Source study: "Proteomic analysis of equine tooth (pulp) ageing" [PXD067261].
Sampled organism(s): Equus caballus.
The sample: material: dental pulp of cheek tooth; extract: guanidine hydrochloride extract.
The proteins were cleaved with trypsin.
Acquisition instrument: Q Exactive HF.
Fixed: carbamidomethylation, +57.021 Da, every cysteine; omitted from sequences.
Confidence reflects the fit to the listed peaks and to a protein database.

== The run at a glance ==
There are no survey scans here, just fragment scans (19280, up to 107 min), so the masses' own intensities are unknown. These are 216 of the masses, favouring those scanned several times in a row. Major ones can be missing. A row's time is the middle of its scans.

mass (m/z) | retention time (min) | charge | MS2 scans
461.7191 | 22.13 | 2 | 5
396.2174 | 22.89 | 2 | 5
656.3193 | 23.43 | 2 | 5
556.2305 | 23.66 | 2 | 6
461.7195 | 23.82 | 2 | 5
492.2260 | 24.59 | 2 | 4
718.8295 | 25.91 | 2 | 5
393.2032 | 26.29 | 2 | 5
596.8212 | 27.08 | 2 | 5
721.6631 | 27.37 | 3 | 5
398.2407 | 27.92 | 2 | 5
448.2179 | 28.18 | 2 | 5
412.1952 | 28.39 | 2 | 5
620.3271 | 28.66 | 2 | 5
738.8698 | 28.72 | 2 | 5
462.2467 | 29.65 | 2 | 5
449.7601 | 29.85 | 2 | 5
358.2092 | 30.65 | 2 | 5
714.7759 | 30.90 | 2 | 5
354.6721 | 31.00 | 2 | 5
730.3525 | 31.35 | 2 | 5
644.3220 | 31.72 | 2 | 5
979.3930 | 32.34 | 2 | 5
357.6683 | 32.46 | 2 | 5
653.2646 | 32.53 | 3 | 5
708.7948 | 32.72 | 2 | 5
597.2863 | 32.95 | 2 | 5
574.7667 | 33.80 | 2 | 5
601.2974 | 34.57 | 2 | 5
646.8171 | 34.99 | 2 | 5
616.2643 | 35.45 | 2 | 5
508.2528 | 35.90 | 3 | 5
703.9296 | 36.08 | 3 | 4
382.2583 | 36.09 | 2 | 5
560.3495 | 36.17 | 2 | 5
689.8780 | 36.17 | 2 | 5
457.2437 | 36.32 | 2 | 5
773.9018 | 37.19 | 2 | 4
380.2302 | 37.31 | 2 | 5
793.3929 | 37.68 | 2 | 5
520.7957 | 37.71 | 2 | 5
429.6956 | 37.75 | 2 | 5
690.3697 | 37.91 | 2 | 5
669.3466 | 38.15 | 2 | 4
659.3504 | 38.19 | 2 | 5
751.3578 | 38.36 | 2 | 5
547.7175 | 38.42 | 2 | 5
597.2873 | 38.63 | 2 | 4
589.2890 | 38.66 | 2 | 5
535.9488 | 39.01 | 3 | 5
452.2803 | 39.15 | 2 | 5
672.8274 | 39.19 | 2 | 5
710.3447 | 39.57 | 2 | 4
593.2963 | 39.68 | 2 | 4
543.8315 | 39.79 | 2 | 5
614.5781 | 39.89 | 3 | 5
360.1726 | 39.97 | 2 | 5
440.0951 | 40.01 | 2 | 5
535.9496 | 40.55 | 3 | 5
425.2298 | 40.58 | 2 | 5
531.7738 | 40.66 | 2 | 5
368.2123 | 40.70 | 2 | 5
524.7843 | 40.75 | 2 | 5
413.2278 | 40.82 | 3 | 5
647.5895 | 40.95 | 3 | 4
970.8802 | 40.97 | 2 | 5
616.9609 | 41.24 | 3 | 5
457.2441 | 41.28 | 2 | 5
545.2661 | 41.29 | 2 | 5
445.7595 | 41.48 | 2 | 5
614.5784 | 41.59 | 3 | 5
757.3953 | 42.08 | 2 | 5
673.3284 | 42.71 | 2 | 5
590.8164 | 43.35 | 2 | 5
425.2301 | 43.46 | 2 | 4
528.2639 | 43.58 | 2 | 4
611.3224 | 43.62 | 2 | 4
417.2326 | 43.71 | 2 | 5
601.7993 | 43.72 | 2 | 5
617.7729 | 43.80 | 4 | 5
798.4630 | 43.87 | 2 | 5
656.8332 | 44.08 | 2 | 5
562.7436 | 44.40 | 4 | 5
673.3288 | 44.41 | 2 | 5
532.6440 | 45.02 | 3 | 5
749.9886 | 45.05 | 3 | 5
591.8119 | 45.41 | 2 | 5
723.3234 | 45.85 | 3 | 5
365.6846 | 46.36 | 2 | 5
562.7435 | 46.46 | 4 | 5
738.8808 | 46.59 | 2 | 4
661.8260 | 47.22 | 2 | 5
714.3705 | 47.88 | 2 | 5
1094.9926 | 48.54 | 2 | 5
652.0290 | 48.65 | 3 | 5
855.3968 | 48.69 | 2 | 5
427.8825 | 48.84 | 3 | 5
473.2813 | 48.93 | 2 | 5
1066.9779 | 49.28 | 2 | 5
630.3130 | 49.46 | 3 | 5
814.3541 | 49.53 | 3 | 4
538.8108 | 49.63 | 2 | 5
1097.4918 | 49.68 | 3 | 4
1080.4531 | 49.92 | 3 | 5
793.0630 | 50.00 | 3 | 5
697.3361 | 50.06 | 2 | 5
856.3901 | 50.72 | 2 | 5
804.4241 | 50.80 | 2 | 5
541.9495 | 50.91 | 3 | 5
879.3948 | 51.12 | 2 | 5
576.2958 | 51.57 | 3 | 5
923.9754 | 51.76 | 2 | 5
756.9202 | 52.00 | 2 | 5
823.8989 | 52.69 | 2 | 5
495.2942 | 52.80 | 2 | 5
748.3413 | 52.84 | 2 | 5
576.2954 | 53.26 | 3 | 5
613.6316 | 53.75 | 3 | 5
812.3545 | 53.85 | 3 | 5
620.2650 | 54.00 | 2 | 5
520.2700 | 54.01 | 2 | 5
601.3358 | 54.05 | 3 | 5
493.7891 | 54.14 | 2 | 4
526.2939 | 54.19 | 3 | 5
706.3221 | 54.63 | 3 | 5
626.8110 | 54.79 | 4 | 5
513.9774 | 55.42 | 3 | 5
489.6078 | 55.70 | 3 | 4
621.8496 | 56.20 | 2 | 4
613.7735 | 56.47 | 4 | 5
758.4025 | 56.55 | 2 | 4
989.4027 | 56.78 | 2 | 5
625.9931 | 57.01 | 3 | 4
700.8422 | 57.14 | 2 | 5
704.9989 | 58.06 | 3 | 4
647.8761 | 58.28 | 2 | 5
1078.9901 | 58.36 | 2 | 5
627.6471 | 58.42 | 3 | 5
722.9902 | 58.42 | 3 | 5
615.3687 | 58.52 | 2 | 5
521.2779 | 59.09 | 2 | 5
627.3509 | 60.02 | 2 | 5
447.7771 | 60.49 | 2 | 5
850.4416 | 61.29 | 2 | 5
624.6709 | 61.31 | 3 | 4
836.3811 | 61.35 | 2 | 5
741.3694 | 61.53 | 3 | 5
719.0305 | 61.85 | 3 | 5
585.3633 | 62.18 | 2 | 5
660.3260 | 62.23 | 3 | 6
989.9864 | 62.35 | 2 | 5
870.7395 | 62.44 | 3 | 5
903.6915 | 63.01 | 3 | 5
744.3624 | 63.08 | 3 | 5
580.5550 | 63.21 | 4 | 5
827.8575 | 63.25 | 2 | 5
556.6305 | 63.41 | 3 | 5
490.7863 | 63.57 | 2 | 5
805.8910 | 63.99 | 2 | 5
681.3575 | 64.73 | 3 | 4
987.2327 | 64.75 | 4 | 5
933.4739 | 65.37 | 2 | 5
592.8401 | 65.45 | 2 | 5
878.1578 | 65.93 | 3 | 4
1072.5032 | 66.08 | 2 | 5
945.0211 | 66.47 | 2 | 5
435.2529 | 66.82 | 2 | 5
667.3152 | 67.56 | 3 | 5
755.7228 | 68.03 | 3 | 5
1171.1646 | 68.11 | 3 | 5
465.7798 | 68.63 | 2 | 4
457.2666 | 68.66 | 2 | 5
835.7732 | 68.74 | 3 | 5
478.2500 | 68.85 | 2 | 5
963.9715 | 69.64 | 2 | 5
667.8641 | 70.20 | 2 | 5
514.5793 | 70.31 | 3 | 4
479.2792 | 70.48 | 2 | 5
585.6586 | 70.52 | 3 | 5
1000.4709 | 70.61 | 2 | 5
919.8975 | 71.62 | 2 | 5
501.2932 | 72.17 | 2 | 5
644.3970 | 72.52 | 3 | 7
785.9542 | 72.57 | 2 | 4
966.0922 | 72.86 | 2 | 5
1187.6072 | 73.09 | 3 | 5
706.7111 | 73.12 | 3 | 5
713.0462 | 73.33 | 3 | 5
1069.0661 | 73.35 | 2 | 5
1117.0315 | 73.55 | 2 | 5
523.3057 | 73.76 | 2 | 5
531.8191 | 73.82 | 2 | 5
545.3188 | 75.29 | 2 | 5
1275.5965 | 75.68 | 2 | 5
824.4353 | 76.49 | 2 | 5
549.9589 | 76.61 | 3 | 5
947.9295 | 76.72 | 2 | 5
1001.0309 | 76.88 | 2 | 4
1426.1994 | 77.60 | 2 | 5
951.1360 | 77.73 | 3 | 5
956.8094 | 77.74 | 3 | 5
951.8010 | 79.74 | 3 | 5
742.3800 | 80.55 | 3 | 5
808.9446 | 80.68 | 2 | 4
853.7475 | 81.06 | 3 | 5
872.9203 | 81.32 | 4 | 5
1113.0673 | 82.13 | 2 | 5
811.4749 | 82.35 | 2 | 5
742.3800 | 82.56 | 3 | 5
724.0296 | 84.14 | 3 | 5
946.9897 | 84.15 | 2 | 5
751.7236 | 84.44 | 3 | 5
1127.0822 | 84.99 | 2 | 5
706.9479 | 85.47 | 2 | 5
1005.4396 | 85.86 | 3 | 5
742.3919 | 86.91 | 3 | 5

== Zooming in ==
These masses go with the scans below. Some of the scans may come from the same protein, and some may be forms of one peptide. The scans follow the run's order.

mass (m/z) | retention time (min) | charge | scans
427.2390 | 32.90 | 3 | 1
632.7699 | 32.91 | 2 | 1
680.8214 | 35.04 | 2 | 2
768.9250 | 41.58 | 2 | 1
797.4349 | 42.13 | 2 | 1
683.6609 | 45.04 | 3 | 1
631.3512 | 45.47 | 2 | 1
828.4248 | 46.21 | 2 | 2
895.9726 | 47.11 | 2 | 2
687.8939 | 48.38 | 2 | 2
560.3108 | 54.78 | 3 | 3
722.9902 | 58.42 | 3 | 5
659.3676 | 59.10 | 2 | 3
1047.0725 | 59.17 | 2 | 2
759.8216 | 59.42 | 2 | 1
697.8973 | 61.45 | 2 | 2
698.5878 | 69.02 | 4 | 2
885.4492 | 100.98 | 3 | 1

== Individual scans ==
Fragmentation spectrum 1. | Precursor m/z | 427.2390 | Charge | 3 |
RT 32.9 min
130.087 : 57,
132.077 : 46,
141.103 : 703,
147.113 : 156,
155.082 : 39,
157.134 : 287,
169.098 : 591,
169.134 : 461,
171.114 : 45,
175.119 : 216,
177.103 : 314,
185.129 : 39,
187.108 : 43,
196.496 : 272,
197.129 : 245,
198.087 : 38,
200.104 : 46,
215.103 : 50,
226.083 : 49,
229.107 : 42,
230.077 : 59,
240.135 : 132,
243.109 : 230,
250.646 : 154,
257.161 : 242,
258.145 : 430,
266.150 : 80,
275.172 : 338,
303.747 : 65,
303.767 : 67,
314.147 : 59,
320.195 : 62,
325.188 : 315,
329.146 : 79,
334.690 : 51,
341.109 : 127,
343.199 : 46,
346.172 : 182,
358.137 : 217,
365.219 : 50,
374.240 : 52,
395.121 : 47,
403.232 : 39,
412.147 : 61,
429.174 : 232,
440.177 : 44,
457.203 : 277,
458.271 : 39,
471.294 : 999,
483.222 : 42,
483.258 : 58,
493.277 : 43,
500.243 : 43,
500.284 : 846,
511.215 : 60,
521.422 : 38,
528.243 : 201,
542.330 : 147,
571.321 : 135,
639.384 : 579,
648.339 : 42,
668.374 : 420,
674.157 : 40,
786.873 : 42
Annotated peaks: [(130.087, "y1-NH3"), (147.113, "y1"), (187.108, "a2"), (215.103, "b2"), (257.161, "y2-H2O"), (258.145, "y2-NH3"), (266.150, "int. PAP"), (275.172, "y2"), (314.147, "int. NQA"), (320.195, "y6++"), (325.188, "int. PVQ"), (329.146, "b3"), (358.137, "int. N[Deamidated]NQ"), (365.219, "int. PAPV"), (374.240, "y3"), (429.174, "int. N[Deamidated]NQA"), (440.177, "b4-NH3"), (457.203, "b4"), (471.294, "y4"), (493.277, "int. PAPVQ"), (500.243, "a5"), (511.215, "b5-NH3"), (528.243, "b5"), (542.330, "y5"), (639.384, "y6")]
Rank 1: VN[Deamidated]NQALPAPVQK (0.95)
From: a variant or close relative of Immunoglobulin heavy constant mu (IGHM, A0A5F5PLA4)

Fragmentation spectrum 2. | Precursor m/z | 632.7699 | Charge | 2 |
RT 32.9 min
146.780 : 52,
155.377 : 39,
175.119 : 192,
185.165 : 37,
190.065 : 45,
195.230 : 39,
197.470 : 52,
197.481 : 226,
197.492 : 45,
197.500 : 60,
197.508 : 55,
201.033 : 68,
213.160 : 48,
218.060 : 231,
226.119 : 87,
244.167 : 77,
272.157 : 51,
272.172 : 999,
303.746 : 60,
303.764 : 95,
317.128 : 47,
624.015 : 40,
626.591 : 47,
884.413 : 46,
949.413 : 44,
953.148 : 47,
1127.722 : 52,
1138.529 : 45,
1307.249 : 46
Annotated peaks: [(175.119, "y1"), (190.065, "a2"), (218.060, "b2"), (272.172, "y2"), (317.128, "b3"), (884.413, "y8-CH4SO")]
Rank 1: GCVADDIM[Oxidation]DPR (0.65); else none of these (0.35)
From: Integrin beta (ITGB2, A0A5F5PN54), if the peptide is right

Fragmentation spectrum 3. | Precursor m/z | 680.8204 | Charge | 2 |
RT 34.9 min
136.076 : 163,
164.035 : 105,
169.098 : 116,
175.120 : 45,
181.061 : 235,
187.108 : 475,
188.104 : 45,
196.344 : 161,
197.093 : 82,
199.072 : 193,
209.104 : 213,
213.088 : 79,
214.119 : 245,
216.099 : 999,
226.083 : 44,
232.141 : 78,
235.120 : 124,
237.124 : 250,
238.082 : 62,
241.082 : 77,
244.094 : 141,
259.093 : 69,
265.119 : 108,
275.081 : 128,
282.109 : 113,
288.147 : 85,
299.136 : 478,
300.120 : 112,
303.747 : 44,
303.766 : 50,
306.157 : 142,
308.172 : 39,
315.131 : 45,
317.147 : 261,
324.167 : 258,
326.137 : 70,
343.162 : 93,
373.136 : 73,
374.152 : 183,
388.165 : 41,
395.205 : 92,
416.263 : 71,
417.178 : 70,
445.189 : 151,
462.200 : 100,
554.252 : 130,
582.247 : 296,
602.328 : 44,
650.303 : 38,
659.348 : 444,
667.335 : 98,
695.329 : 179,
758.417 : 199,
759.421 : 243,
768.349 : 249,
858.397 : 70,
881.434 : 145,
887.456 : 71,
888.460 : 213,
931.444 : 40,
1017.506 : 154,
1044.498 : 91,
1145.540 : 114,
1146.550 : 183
Annotated peaks: [(136.076, "imm. Y"), (169.098, "y2-H2O"), (187.108, "y2"), (188.104, "a2"), (199.072, "b2-NH3"), (216.099, "b2"), (299.136, "b3-H2O"), (300.120, "b3-NH3"), (306.157, "y3-H2O"), (308.172, "int. VAH"), (317.147, "b3"), (324.167, "y3"), (374.152, "int. CNV"), (388.165, "int. ICN"), (395.205, "y4"), (445.189, "int. CNVA"), (462.200, "b4-H2O"), (768.349, "y7"), (881.434, "y8"), (1044.498, "y9"), (1145.540, "y10")]
Rank 1: SQTYICNVAHPA (0.99)
From: Immunoglobulin heavy constant mu (IGHM, A0A5F5PLA4)

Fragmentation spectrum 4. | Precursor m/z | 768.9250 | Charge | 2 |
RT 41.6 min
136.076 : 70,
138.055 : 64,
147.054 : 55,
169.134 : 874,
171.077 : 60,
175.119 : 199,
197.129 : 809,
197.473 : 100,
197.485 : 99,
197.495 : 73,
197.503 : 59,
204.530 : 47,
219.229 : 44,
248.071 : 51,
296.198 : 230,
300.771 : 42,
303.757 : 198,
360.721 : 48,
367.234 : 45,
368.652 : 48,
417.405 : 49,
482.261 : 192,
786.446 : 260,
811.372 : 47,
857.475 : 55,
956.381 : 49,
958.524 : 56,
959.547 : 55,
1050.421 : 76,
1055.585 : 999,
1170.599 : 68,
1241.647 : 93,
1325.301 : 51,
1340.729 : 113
Annotated peaks: [(169.134, "a2"), (175.119, "y1"), (197.129, "b2"), (296.198, "b3"), (367.234, "b4"), (482.261, "b5"), (786.446, "y7"), (857.475, "y8"), (958.524, "y9"), (1055.585, "y10"), (1241.647, "y12"), (1340.729, "y13")]
Rank 1: PVVADPTAPNVTVTR (0.99)
From: Rho GDP dissociation inhibitor beta (ARHGDIB, A0A9L0TM36)

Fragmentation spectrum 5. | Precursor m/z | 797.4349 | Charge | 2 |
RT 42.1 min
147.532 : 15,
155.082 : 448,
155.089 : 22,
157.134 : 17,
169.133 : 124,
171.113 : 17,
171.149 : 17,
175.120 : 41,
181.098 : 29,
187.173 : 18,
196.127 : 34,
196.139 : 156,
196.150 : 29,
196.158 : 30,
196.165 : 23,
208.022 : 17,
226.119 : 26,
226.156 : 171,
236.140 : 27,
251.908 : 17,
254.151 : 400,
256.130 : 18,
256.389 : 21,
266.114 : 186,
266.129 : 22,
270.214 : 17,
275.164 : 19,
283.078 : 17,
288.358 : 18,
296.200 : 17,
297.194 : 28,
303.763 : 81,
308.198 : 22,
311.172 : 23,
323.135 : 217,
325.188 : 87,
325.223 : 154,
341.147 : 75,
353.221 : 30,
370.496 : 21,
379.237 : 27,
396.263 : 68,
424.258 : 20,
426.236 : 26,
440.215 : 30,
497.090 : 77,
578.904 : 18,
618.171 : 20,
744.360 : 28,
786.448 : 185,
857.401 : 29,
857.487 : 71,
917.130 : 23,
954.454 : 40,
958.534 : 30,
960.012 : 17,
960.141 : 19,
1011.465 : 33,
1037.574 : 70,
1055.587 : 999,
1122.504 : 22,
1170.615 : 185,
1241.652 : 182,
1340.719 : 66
Relative to scan 4, this peptide measures about 57.02 Da heavier. Recurring here: scan 4's y1, y7, y8, y9, y10, y12 and y13. Moved by the same mass: that scan's b2 to 254.151 (b3 here), b3 to 353.221 (b4 here), b4 to 424.258 (b5 here).
Annotated peaks: [(155.082, "b2"), (171.113, "int. VA"), (175.120, "y1"), (226.156, "a3"), (236.140, "b3-H2O"), (254.151, "b3"), (296.200, "int. PVV"), (311.172, "int. PNV"), (325.223, "a4"), (353.221, "b4"), (396.263, "a5"), (424.258, "b5"), (786.448, "y7"), (857.487, "y8"), (958.534, "y9"), (1037.574, "y10-H2O"), (1055.587, "y10"), (1170.615, "y11"), (1241.652, "y12"), (1340.719, "y13")]
Rank 1: GPVVADPTAPNVTVTR (0.99)
From: Rho GDP dissociation inhibitor beta (ARHGDIB, A0A9L0TM36)

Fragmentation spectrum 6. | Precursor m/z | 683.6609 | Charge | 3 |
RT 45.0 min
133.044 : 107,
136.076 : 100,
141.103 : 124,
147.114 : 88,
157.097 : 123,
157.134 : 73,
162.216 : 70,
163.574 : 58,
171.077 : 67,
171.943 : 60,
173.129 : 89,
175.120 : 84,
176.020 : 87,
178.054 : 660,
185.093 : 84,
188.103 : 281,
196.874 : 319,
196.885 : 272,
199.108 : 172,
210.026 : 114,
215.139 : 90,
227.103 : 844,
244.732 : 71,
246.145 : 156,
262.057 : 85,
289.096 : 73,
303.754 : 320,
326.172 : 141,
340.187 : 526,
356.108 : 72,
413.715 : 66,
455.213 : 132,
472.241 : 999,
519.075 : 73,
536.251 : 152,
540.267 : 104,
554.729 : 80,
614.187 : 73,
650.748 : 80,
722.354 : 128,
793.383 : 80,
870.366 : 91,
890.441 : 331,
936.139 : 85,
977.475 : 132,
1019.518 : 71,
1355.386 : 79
Annotated peaks: [(133.044, "imm. C(cam)"), (147.114, "y1"), (199.108, "a2"), (227.103, "b2"), (326.172, "b3"), (536.251, "y4"), (540.267, "b5"), (722.354, "y6"), (793.383, "y7"), (870.366, "b8-H2O"), (890.441, "y8"), (977.475, "y9")]
Rank 1: PEVVDTCSLASPASVCQTK (0.99)
From: Leukotriene A(4) hydrolase (LTA4H, A0A9L0S6L5)

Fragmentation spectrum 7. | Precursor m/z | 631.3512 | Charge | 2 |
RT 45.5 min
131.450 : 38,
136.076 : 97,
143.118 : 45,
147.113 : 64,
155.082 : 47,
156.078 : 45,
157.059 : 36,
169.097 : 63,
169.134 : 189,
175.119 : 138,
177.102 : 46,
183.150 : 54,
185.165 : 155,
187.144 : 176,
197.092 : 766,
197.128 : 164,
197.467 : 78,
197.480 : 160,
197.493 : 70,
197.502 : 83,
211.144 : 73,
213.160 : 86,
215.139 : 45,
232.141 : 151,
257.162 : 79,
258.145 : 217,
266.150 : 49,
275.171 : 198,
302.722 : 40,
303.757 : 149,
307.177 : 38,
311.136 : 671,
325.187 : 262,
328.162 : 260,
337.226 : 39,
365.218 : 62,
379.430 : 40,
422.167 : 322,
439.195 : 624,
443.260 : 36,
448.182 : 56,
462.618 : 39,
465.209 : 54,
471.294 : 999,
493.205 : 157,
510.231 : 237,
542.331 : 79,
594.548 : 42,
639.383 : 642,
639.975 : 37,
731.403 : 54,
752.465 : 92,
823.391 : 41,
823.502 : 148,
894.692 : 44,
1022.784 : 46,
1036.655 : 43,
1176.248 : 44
Relative to scan 1, the neutral mass is about 18.01 Da lighter. The peaks in common include scan 1's y1, y2, y4, y5 and y6. Shifted by that mass: scan 1's b2 to 197.092, b3 to 311.136, b4 to 439.195, b5 to 510.231.
Annotated peaks: [(147.113, "y1"), (169.097, "a2"), (169.134, "int. PV-CO"), (183.150, "int. LP-CO"), (197.092, "b2"), (197.128, "int. PV"), (211.144, "int. LP"), (257.162, "y2-H2O"), (258.145, "y2-NH3"), (266.150, "int. PAP"), (275.171, "y2"), (311.136, "b3"), (325.187, "int. PVQ"), (365.218, "int. PAPV"), (422.167, "b4-NH3"), (439.195, "b4"), (471.294, "y4"), (493.205, "b5-NH3"), (510.231, "b5"), (542.331, "y5"), (639.383, "y6"), (752.465, "y7"), (823.502, "y8")]
Rank 1: VN[Ammonia-loss]NQALPAPVQK (0.60); else VNNQ[Ammonia-loss]ALPAPVQK (0.10); else none of these (0.30)
Too few site-determining ions to place the modification firmly.
From: a variant or close relative of Immunoglobulin heavy constant mu (IGHM, A0A5F5PLA4), if the peptide is right

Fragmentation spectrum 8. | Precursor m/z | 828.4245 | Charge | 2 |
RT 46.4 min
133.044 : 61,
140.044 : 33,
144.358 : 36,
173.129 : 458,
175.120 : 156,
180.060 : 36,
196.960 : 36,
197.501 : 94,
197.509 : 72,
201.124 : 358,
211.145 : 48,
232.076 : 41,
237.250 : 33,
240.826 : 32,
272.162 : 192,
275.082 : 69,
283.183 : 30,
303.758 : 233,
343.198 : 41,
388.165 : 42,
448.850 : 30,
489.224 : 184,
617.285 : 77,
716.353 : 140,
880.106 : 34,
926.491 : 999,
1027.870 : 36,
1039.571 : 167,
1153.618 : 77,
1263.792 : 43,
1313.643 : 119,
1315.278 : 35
Annotated peaks: [(133.044, "imm. C(cam)"), (173.129, "a2"), (175.120, "y1"), (201.124, "b2"), (211.145, "int. LP"), (232.076, "int. AC"), (272.162, "b3"), (275.082, "int. CN"), (343.198, "b4"), (388.165, "int. CNL"), (489.224, "y4"), (617.285, "y5"), (716.353, "y6"), (926.491, "y8"), (1039.571, "b10"), (1153.618, "y10"), (1313.643, "y11")]
Rank 1: TVAACNLPIVQGPCR (0.99)
From: Protein AMBP (AMBP, A0A5F5PEG5)

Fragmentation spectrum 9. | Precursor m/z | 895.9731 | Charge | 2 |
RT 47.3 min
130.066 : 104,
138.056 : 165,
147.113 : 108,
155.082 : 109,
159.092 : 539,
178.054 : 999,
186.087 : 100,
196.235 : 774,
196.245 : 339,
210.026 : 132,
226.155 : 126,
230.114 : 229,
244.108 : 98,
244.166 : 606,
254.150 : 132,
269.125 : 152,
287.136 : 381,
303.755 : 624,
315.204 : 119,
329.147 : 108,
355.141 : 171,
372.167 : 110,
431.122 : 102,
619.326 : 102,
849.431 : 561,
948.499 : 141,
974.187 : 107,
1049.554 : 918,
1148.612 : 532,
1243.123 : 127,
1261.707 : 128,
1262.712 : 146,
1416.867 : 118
Annotated peaks: [(147.113, "y1"), (159.092, "imm. W"), (186.087, "int. GQ"), (226.155, "y2-H2O"), (244.108, "b2"), (244.166, "y2"), (269.125, "int. QGT-H2O"), (287.136, "int. QGT"), (315.204, "y3"), (355.141, "b3-NH3"), (372.167, "b3"), (849.431, "y9"), (948.499, "y10"), (1049.554, "y11"), (1148.612, "y12"), (1261.707, "y13"), (1262.712, "y13 isotope")]
Rank 1: WGQGTLVTVSSASTTAPK (0.99)
From: Immunoglobulin heavy constant mu (IGHM, A0A5F5PLA4)

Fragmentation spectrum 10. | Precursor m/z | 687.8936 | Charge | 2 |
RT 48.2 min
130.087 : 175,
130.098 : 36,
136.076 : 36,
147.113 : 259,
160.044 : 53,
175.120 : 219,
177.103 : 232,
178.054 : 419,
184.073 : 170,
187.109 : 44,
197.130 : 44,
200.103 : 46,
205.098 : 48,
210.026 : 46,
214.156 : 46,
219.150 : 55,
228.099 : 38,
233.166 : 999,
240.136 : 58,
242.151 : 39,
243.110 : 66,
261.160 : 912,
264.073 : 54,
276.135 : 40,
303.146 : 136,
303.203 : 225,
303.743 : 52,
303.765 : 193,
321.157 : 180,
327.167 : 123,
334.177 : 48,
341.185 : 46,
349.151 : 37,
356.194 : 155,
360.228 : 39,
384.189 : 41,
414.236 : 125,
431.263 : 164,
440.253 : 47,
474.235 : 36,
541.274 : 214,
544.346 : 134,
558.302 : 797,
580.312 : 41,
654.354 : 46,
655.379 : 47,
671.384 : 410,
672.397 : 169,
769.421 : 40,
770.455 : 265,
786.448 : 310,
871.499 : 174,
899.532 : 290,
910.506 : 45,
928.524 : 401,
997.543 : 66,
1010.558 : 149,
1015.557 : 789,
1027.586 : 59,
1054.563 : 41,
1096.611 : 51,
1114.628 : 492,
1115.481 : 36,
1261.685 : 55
Annotated peaks: [(175.120, "y1"), (187.109, "int. VS"), (200.103, "int. AQ"), (233.166, "a2"), (261.160, "b2"), (334.177, "int. FVS"), (360.228, "b3"), (384.189, "int. PSAQ"), (541.274, "y5-NH3"), (558.302, "y5"), (654.354, "y6-NH3"), (671.384, "y6"), (770.455, "y7"), (871.499, "y8"), (910.506, "y9-H2O"), (928.524, "y9"), (997.543, "y10-H2O"), (1015.557, "y10"), (1096.611, "y11-H2O"), (1114.628, "y11"), (1261.685, "y12")]
Rank 1: IFVSGTVLPSAQR (0.99)
From: Galectin (LOC100058771, F6VTF3)
Probably mixed in: GSGFQLNQLQGVK, 2+, precursor 688.37. Ions: y1 147.113, y3 303.203, b4 349.151, y4 431.263, y5 544.346, y7 786.448, y8 899.532, y9 1027.586

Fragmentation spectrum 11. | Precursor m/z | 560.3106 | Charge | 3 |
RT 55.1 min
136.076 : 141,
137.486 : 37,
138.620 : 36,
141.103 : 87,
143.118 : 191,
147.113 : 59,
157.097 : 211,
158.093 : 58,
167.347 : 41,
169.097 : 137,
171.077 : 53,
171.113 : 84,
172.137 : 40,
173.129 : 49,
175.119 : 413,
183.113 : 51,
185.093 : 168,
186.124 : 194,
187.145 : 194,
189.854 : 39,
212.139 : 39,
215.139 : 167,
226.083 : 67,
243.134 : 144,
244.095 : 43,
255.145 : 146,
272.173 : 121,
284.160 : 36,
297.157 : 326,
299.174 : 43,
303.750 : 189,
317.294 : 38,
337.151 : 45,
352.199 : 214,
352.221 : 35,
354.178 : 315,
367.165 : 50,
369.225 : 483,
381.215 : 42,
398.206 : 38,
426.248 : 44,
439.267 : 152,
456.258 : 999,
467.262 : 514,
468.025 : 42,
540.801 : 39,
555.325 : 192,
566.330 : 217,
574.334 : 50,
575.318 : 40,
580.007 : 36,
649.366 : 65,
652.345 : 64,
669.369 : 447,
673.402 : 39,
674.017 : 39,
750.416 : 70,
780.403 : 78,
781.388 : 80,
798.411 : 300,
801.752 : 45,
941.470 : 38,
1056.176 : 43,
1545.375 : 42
Annotated peaks: [(141.103, "a2"), (143.118, "int. GI-CO"), (157.097, "int. SP-CO"), (158.093, "y1-NH3"), (169.097, "b2"), (171.113, "int. GI"), (175.119, "y1"), (185.093, "int. SP"), (187.145, "int. TL-CO"), (215.139, "int. TL"), (226.083, "int. EN-H2O"), (243.134, "int. LE"), (244.095, "int. EN"), (255.145, "y2-NH3"), (272.173, "y2"), (284.160, "int. VSP"), (297.157, "b3"), (299.174, "int. QGI"), (337.151, "b4-NH3"), (352.199, "y3-NH3"), (354.178, "b4"), (369.225, "y3"), (381.215, "int. VSPP"), (398.206, "int. NVSP"), (439.267, "a5"), (456.258, "y4"), (467.262, "b5"), (555.325, "y5"), (566.330, "b6"), (649.366, "b7-H2O"), (652.345, "y6-NH3"), (669.369, "y6"), (750.416, "b8-H2O"), (780.403, "y7-H2O"), (781.388, "y7-NH3"), (798.411, "y7")]
Rank 1: PAQGIVTTLENVSPPR (0.99)
From: Fibronectin (FN1, Q28377)

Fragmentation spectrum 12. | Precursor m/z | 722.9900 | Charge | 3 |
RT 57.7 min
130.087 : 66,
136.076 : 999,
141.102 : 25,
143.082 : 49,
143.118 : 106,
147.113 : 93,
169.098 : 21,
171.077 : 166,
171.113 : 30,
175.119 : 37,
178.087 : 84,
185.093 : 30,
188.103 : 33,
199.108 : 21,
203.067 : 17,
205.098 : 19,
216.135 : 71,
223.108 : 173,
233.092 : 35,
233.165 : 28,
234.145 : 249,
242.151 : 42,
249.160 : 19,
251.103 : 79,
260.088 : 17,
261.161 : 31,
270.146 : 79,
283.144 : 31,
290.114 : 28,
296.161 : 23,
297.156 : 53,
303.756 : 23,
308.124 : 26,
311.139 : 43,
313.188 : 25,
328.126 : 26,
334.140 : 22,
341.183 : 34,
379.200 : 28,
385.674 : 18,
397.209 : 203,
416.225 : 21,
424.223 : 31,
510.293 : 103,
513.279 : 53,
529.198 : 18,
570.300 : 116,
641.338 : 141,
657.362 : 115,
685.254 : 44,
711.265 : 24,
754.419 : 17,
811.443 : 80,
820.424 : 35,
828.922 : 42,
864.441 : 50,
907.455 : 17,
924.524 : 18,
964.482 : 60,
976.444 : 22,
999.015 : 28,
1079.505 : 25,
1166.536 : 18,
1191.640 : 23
Annotated peaks: [(130.087, "y1-NH3"), (136.076, "imm. Y"), (141.102, "int. PA-CO"), (147.113, "y1"), (169.098, "int. PA"), (199.108, "y3++"), (203.067, "int. SD"), (216.135, "y2-H2O"), (223.108, "a2"), (233.092, "b2-H2O"), (233.165, "int. FL-CO"), (234.145, "y2"), (242.151, "int. QL"), (251.103, "b2"), (260.088, "int. SDG"), (261.161, "int. FL"), (270.146, "int. TPA"), (283.144, "int. YF-CO"), (290.114, "int. GSY-H2O"), (297.156, "int. PAQ"), (308.124, "int. GSY"), (311.139, "int. YF"), (313.188, "int. AQL"), (334.140, "b3-H2O"), (379.200, "y3-H2O"), (397.209, "y3"), (424.223, "int. YFL"), (510.293, "y4"), (657.362, "y5"), (820.424, "y6"), (907.455, "y7"), (964.482, "y8"), (1079.505, "y9"), (1166.536, "y10")]
Rank 1: YSTTPAQLDSDGSYFLYSK plus an aluminium ion in place of three protons (+23.958 Da), site not determined (0.90)
From: Immunoglobulin heavy constant mu (IGHM, A0A5F5PLA4)

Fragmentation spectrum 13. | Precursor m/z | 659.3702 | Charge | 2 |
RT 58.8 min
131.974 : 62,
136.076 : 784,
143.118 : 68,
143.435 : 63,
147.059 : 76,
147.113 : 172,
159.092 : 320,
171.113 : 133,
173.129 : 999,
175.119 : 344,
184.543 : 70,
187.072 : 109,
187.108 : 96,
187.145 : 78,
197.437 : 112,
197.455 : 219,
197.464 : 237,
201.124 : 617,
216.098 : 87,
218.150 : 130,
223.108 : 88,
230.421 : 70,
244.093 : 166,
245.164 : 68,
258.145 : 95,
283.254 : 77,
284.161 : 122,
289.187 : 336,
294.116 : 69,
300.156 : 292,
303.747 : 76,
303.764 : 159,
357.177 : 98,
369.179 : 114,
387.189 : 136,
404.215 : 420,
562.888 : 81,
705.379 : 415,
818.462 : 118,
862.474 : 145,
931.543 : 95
Annotated peaks: [(143.118, "int. LG-CO"), (147.113, "y1"), (171.113, "int. LG"), (173.129, "a2"), (187.072, "int. GE"), (201.124, "b2"), (218.150, "y2"), (258.145, "b3"), (289.187, "y3"), (300.156, "int. LGE"), (369.179, "b4-H2O"), (387.189, "b4"), (404.215, "y4"), (705.379, "y7"), (818.462, "y8"), (931.543, "y9")]
Rank 1: SLGELISTLN[Deamidated]AAK (0.99)
From: Triosephosphate isomerase (TPI1, F6TZS9)

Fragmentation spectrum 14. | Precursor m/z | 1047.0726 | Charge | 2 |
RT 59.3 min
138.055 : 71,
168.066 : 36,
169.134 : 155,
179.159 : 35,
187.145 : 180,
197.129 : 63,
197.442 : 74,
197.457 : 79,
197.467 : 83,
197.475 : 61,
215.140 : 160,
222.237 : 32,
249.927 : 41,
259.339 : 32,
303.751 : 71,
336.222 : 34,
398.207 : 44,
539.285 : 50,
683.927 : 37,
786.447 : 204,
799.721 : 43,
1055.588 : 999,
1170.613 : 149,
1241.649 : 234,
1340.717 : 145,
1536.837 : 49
Relative to scan 5, this peptide measures about 499.28 Da heavier. The peaks in common include that scan's y7, y10, y11, y12 and y13.
Annotated peaks: [(187.145, "a2"), (197.129, "b2-H2O"), (215.140, "b2"), (539.285, "b6-H2O"), (786.447, "y7"), (1055.588, "y10"), (1170.613, "y11"), (1241.649, "y12"), (1340.717, "y13"), (1536.837, "y15")]
Rank 1: TLLGDGPVVADPTAPNVTVTR (0.90)
From: Rho GDP dissociation inhibitor beta (ARHGDIB, A0A9L0TM36)

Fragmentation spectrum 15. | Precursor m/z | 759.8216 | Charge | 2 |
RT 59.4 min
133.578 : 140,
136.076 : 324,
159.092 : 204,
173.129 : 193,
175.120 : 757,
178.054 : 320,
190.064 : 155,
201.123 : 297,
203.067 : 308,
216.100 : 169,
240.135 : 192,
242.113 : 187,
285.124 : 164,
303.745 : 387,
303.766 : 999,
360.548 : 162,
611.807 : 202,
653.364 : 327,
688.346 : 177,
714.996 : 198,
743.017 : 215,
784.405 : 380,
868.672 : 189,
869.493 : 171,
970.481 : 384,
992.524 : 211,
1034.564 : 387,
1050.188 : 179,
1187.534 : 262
Annotated peaks: [(136.076, "imm. Y"), (159.092, "imm. W"), (175.120, "y1"), (203.067, "b2"), (653.364, "y5"), (784.405, "y6"), (970.481, "y7"), (1187.534, "y9")]
Rank 1: DSEGCWMTYTLR (0.99)
From: Integrin beta (ITGB2, A0A5F5PN54)

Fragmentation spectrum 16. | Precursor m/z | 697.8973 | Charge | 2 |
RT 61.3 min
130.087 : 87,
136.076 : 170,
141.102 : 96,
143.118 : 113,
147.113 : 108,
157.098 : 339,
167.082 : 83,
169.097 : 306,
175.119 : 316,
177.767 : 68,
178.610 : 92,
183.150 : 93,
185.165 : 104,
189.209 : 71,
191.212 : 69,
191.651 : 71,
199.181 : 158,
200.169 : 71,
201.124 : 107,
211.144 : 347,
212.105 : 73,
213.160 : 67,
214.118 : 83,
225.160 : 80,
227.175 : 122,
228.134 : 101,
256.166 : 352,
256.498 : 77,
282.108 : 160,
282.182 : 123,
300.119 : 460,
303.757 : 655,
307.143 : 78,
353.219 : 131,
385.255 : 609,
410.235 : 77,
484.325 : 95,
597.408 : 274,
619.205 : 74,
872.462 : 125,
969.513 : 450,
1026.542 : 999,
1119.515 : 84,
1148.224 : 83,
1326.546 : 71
Annotated peaks: [(157.098, "b2"), (175.119, "y1"), (183.150, "int. PI-CO"), (185.165, "int. VL-CO"), (211.144, "int. PI"), (213.160, "int. VL"), (256.166, "b3"), (385.255, "y3"), (484.325, "y4"), (597.408, "y5"), (872.462, "y7"), (969.513, "y8"), (1026.542, "y9")]
Rank 1: VGVLGPCDLVPIR (0.99)
From: Protein 4.2 (EPB42, F6ZDW1)

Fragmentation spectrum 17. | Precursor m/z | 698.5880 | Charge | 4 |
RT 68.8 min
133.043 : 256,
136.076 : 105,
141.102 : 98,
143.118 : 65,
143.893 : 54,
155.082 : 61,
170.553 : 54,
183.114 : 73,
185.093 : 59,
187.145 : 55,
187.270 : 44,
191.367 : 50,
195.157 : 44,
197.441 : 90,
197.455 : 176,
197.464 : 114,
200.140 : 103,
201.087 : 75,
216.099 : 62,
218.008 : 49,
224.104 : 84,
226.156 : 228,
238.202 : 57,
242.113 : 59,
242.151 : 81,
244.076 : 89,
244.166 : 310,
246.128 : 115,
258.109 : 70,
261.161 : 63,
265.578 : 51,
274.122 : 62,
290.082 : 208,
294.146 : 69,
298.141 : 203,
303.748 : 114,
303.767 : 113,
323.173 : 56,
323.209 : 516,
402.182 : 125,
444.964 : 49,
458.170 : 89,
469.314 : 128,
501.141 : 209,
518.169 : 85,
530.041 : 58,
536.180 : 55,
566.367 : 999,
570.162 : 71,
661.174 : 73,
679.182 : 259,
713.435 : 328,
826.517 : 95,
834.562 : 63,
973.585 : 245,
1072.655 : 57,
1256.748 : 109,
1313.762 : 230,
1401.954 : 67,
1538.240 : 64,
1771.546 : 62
Annotated peaks: [(133.043, "a1"), (224.104, "int. GPS-H2O"), (226.156, "y2-H2O"), (242.113, "int. GPS"), (244.166, "y2"), (323.209, "int. PPK"), (469.314, "y4"), (566.367, "y5"), (713.435, "y6"), (826.517, "y7"), (973.585, "y8"), (1072.655, "y9"), (1256.748, "y11"), (1313.762, "y12")]
Rank 1: CGGCPTCPECLSVGPSVFIFPPKPK (0.90)
From: a variant or close relative of Immunoglobulin heavy constant mu (IGHM, A0A5F5PLA4)

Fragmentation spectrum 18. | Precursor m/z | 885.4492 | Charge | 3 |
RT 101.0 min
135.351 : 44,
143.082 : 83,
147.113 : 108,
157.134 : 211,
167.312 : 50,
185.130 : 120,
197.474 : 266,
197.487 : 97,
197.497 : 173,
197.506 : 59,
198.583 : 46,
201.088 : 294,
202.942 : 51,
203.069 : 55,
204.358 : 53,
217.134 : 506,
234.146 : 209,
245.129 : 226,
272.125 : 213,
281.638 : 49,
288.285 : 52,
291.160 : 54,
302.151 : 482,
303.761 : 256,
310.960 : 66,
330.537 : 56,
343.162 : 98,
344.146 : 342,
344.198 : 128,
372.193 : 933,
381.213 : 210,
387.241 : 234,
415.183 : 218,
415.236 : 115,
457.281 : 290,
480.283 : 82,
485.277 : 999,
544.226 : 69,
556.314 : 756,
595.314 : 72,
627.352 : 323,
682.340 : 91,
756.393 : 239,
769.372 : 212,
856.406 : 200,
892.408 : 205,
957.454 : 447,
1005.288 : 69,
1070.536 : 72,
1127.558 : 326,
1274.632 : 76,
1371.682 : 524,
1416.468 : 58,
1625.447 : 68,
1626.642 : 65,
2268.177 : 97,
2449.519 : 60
Annotated peaks: [(143.082, "int. AA"), (147.113, "y1"), (157.134, "int. LA-CO"), (185.130, "int. LA"), (201.088, "int. AE"), (217.134, "int. PF-CO"), (234.146, "y2"), (245.129, "int. PF"), (272.125, "int. AAE"), (302.151, "int. PFG"), (343.162, "int. AAEA"), (344.146, "int. IDD"), (344.198, "a3"), (372.193, "b3"), (381.213, "y3"), (415.183, "int. AIDD"), (415.236, "int. IPFG"), (457.281, "a4"), (480.283, "y4"), (485.277, "b4"), (556.314, "b5"), (595.314, "y5"), (627.352, "b6"), (682.340, "y6"), (756.393, "b7"), (769.372, "y7"), (856.406, "y8"), (957.454, "y9"), (1070.536, "y10"), (1127.558, "y11"), (1274.632, "y12"), (1371.682, "y13")]
Rank 1: [Gln->pyro-Glu]-QFLLAAEAIDDIPFGITSSSDVFSK (0.99)
From: Protein disulfide-isomerase (P4HB, F7B821)

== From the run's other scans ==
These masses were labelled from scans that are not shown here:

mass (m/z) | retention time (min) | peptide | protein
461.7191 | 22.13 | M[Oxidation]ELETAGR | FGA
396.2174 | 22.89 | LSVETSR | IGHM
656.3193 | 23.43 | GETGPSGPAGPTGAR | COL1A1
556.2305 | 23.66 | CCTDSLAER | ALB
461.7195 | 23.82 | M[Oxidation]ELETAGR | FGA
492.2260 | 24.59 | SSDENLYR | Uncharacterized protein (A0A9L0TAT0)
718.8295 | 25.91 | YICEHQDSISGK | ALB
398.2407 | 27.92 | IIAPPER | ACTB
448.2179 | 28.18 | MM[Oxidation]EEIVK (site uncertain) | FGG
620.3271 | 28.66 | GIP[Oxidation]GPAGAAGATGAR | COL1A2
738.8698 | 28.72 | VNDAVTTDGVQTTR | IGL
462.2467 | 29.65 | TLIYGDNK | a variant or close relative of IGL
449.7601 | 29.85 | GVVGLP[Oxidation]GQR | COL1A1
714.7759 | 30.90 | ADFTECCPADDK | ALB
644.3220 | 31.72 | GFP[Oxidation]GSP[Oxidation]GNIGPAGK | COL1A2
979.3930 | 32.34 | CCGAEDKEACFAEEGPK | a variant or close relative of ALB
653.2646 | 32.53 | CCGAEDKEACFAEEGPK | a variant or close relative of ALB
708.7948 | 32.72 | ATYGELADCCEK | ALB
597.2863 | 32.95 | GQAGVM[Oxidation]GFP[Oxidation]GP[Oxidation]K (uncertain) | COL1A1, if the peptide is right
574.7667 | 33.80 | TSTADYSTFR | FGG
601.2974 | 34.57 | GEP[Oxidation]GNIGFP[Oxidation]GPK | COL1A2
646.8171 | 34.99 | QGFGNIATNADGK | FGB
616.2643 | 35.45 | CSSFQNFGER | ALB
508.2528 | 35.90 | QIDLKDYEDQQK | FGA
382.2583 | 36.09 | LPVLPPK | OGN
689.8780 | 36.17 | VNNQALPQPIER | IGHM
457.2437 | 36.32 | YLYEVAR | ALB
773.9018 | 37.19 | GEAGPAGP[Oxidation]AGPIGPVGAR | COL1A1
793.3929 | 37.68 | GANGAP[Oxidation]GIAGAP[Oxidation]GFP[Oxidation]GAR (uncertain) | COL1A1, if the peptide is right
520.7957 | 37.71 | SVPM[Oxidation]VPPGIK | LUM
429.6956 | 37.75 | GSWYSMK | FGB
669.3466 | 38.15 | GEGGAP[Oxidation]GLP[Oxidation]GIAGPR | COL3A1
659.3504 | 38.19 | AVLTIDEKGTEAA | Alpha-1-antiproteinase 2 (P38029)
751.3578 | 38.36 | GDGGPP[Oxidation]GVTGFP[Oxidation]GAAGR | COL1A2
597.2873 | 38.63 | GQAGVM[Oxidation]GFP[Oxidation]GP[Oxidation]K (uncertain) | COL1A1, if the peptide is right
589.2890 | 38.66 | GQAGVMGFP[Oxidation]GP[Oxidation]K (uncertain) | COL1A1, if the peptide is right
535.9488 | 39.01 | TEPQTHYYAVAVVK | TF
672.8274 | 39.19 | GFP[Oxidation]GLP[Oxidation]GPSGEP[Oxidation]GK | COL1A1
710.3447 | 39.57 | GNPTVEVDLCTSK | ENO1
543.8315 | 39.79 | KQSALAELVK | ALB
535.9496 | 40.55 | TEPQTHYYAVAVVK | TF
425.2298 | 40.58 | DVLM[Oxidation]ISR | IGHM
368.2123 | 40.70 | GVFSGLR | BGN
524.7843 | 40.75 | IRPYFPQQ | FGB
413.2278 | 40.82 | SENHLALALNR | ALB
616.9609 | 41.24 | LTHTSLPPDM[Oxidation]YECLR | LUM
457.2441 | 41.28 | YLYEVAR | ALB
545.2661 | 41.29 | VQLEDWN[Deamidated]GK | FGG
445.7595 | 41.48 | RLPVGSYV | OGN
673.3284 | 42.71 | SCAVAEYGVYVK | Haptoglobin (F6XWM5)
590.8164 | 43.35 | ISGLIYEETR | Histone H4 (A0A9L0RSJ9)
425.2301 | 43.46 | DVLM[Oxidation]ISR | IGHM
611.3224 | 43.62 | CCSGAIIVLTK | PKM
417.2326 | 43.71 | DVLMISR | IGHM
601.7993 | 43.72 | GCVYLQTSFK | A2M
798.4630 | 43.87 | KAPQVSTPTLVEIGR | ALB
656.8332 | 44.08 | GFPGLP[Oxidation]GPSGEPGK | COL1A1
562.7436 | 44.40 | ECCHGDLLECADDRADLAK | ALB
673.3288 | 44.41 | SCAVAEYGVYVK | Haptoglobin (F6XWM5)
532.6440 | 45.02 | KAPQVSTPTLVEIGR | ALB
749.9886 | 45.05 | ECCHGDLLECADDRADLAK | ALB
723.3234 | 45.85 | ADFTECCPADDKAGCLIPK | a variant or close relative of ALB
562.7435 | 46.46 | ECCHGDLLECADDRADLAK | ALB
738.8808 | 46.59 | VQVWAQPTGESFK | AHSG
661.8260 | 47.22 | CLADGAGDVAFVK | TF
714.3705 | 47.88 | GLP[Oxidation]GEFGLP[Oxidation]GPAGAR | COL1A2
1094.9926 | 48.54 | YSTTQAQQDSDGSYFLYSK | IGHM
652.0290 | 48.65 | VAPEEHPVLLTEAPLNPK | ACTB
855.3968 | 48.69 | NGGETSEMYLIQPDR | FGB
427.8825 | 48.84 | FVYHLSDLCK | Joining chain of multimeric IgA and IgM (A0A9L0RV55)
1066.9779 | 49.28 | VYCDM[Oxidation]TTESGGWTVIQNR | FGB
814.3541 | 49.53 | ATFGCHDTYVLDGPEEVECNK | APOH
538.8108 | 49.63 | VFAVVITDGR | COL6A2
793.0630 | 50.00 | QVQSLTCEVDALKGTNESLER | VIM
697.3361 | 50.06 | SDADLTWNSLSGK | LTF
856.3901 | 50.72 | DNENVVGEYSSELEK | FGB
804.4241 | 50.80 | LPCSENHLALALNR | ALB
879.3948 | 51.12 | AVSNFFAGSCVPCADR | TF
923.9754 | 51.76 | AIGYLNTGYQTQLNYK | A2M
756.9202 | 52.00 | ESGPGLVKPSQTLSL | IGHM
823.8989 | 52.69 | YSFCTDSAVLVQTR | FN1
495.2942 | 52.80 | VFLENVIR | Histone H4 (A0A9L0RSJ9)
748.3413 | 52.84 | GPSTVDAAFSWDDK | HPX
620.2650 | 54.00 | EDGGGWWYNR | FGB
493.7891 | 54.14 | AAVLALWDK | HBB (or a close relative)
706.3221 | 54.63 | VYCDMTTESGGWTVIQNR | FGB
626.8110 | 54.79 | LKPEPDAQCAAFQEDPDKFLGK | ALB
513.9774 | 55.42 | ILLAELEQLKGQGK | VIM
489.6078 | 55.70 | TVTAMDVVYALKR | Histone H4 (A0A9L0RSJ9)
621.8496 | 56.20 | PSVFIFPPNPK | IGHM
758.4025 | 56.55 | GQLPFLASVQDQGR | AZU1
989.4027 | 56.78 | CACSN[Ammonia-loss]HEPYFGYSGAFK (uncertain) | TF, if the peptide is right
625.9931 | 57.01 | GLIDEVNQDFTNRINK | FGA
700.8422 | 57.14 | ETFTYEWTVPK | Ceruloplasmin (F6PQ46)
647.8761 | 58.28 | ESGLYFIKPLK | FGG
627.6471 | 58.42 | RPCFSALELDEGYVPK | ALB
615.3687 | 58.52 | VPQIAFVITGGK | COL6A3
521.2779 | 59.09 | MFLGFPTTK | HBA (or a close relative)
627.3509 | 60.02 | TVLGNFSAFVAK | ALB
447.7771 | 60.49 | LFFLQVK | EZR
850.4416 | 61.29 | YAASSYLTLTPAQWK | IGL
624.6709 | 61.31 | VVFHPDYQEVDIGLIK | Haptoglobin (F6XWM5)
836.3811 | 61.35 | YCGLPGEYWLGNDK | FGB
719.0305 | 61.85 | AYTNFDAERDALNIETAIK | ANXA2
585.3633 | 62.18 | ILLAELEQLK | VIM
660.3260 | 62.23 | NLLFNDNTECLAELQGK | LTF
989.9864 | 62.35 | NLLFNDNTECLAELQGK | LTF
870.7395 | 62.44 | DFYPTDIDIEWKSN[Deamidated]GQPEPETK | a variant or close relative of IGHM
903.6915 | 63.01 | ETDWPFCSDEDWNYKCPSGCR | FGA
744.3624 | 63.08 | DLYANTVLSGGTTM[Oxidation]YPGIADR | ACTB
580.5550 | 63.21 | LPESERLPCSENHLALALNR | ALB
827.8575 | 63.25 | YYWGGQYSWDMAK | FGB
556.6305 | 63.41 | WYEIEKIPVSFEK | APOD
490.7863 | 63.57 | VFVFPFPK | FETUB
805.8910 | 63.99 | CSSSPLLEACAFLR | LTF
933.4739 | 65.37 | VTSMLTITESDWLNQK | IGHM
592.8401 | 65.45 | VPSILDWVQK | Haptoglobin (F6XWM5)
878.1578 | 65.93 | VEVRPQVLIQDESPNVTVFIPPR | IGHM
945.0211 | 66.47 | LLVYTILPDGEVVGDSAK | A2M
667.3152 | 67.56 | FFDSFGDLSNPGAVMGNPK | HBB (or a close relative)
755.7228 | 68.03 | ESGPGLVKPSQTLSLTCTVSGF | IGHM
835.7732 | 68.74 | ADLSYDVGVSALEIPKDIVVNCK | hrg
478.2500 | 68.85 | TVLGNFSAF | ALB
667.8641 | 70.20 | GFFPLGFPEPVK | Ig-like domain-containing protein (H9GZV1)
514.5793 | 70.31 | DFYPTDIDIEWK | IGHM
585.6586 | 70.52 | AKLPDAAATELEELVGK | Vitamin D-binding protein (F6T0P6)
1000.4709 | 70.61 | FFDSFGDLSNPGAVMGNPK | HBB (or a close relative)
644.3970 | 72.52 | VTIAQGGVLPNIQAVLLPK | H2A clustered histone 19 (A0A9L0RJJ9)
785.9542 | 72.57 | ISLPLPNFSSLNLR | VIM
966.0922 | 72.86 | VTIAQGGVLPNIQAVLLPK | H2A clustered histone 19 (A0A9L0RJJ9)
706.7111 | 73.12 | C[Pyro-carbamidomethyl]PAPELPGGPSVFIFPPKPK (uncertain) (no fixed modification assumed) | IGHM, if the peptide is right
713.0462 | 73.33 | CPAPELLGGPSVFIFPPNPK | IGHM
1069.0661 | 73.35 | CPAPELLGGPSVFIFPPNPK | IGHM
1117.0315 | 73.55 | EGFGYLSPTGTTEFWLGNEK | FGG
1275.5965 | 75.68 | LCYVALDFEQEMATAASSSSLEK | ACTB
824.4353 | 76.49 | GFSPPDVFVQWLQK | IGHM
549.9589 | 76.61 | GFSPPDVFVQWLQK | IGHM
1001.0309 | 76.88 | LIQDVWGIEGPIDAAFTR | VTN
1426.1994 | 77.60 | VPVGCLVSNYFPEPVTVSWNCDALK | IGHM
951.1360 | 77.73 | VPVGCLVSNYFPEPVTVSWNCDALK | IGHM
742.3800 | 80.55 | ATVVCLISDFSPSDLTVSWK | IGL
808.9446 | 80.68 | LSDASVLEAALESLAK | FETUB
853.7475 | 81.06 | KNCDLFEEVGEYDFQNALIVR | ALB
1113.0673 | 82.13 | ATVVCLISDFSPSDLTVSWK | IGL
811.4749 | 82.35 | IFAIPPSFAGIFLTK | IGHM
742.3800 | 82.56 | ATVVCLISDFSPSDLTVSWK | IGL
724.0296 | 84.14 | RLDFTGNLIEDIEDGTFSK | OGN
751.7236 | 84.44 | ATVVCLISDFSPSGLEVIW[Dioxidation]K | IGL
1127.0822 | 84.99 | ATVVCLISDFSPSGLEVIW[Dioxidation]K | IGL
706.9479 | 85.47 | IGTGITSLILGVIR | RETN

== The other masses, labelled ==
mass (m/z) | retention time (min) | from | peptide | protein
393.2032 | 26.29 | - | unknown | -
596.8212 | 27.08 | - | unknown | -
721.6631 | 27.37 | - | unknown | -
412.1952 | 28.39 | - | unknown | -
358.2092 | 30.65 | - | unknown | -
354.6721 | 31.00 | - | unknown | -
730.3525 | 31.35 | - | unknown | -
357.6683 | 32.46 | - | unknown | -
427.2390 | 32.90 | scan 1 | VN[Deamidated]NQALPAPVQK | a variant or close relative of IGHM
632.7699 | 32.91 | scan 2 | GCVADDIM[Oxidation]DPR (uncertain) | ITGB2, if the peptide is right
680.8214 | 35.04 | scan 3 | SQTYICNVAHPA | IGHM
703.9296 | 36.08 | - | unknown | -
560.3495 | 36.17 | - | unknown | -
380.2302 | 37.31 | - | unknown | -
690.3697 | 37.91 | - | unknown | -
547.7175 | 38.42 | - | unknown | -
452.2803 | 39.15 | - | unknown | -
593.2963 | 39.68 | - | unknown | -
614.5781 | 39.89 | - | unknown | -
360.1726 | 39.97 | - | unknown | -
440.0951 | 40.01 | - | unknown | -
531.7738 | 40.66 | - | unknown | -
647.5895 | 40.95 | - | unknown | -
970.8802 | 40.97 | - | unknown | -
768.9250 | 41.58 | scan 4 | PVVADPTAPNVTVTR | ARHGDIB
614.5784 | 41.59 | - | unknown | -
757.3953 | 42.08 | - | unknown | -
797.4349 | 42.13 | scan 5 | GPVVADPTAPNVTVTR | ARHGDIB
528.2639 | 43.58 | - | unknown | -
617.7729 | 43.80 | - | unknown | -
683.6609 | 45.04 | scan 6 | PEVVDTCSLASPASVCQTK | LTA4H
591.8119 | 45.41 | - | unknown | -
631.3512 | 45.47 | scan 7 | VN[Ammonia-loss]NQALPAPVQK (uncertain) | a variant or close relative of IGHM, if the peptide is right
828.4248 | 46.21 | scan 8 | TVAACNLPIVQGPCR | AMBP
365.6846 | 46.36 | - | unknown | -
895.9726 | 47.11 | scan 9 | WGQGTLVTVSSASTTAPK | IGHM
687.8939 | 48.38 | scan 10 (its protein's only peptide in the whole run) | IFVSGTVLPSAQR | Galectin (F6VTF3) (rests on one peptide)
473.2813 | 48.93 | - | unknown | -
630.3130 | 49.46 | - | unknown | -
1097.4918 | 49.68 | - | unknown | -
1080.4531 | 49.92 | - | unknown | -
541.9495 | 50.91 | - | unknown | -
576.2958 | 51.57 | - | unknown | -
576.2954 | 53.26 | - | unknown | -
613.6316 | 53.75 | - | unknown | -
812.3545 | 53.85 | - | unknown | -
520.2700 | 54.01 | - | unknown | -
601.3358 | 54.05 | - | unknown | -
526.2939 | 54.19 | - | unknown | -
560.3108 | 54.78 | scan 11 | PAQGIVTTLENVSPPR | FN1
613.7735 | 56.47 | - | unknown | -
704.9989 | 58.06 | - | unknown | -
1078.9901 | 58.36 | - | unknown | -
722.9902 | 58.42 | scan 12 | YSTTPAQLDSDGSYFLYSK plus an aluminium ion in place of three protons (+23.958 Da), site not determined | IGHM
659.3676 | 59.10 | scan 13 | SLGELISTLN[Deamidated]AAK | TPI1
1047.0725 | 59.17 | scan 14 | TLLGDGPVVADPTAPNVTVTR | ARHGDIB
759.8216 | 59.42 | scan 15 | DSEGCWMTYTLR | ITGB2
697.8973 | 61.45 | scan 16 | VGVLGPCDLVPIR | EPB42
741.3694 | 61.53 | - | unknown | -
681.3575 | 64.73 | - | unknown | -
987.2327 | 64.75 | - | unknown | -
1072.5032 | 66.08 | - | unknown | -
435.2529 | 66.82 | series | likely an ethoxylated polymer, one of a series 44.026 Da apart in neutral mass | -
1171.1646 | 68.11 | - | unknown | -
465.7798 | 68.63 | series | likely an ethoxylated polymer, one of a series 44.026 Da apart in neutral mass | -
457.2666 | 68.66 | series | likely an ethoxylated polymer, one of a series 44.026 Da apart in neutral mass | -
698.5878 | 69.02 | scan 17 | CGGCPTCPECLSVGPSVFIFPPKPK | a variant or close relative of IGHM
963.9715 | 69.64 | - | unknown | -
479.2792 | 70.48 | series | likely an ethoxylated polymer, one of a series 44.026 Da apart in neutral mass | -
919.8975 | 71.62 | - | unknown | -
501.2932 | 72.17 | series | likely an ethoxylated polymer, one of a series 44.026 Da apart in neutral mass | -
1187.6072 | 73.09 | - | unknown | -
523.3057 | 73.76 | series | likely an ethoxylated polymer, one of a series 44.026 Da apart in neutral mass | -
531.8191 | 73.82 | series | likely an ethoxylated polymer, one of a series 44.026 Da apart in neutral mass | -
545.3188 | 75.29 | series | likely an ethoxylated polymer, one of a series 44.026 Da apart in neutral mass | -
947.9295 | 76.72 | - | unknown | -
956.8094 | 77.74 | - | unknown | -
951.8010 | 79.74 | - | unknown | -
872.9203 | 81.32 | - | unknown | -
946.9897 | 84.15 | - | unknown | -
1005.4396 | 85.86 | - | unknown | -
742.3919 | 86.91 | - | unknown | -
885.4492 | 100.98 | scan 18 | [Gln->pyro-Glu]-QFLLAAEAIDDIPFGITSSSDVFSK | P4HB

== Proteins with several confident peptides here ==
- Scans 1, 3, 9, 12 and 17: 5 peptides of Immunoglobulin heavy constant mu (IGHM, A0A5F5PLA4) or of its close relatives. Scan 7 may belong here too.
- Scans 4, 5 and 14: 3 peptides of Rho GDP dissociation inhibitor beta (ARHGDIB, A0A9L0TM36). These scans cover residues 61-81 of its 211 residues.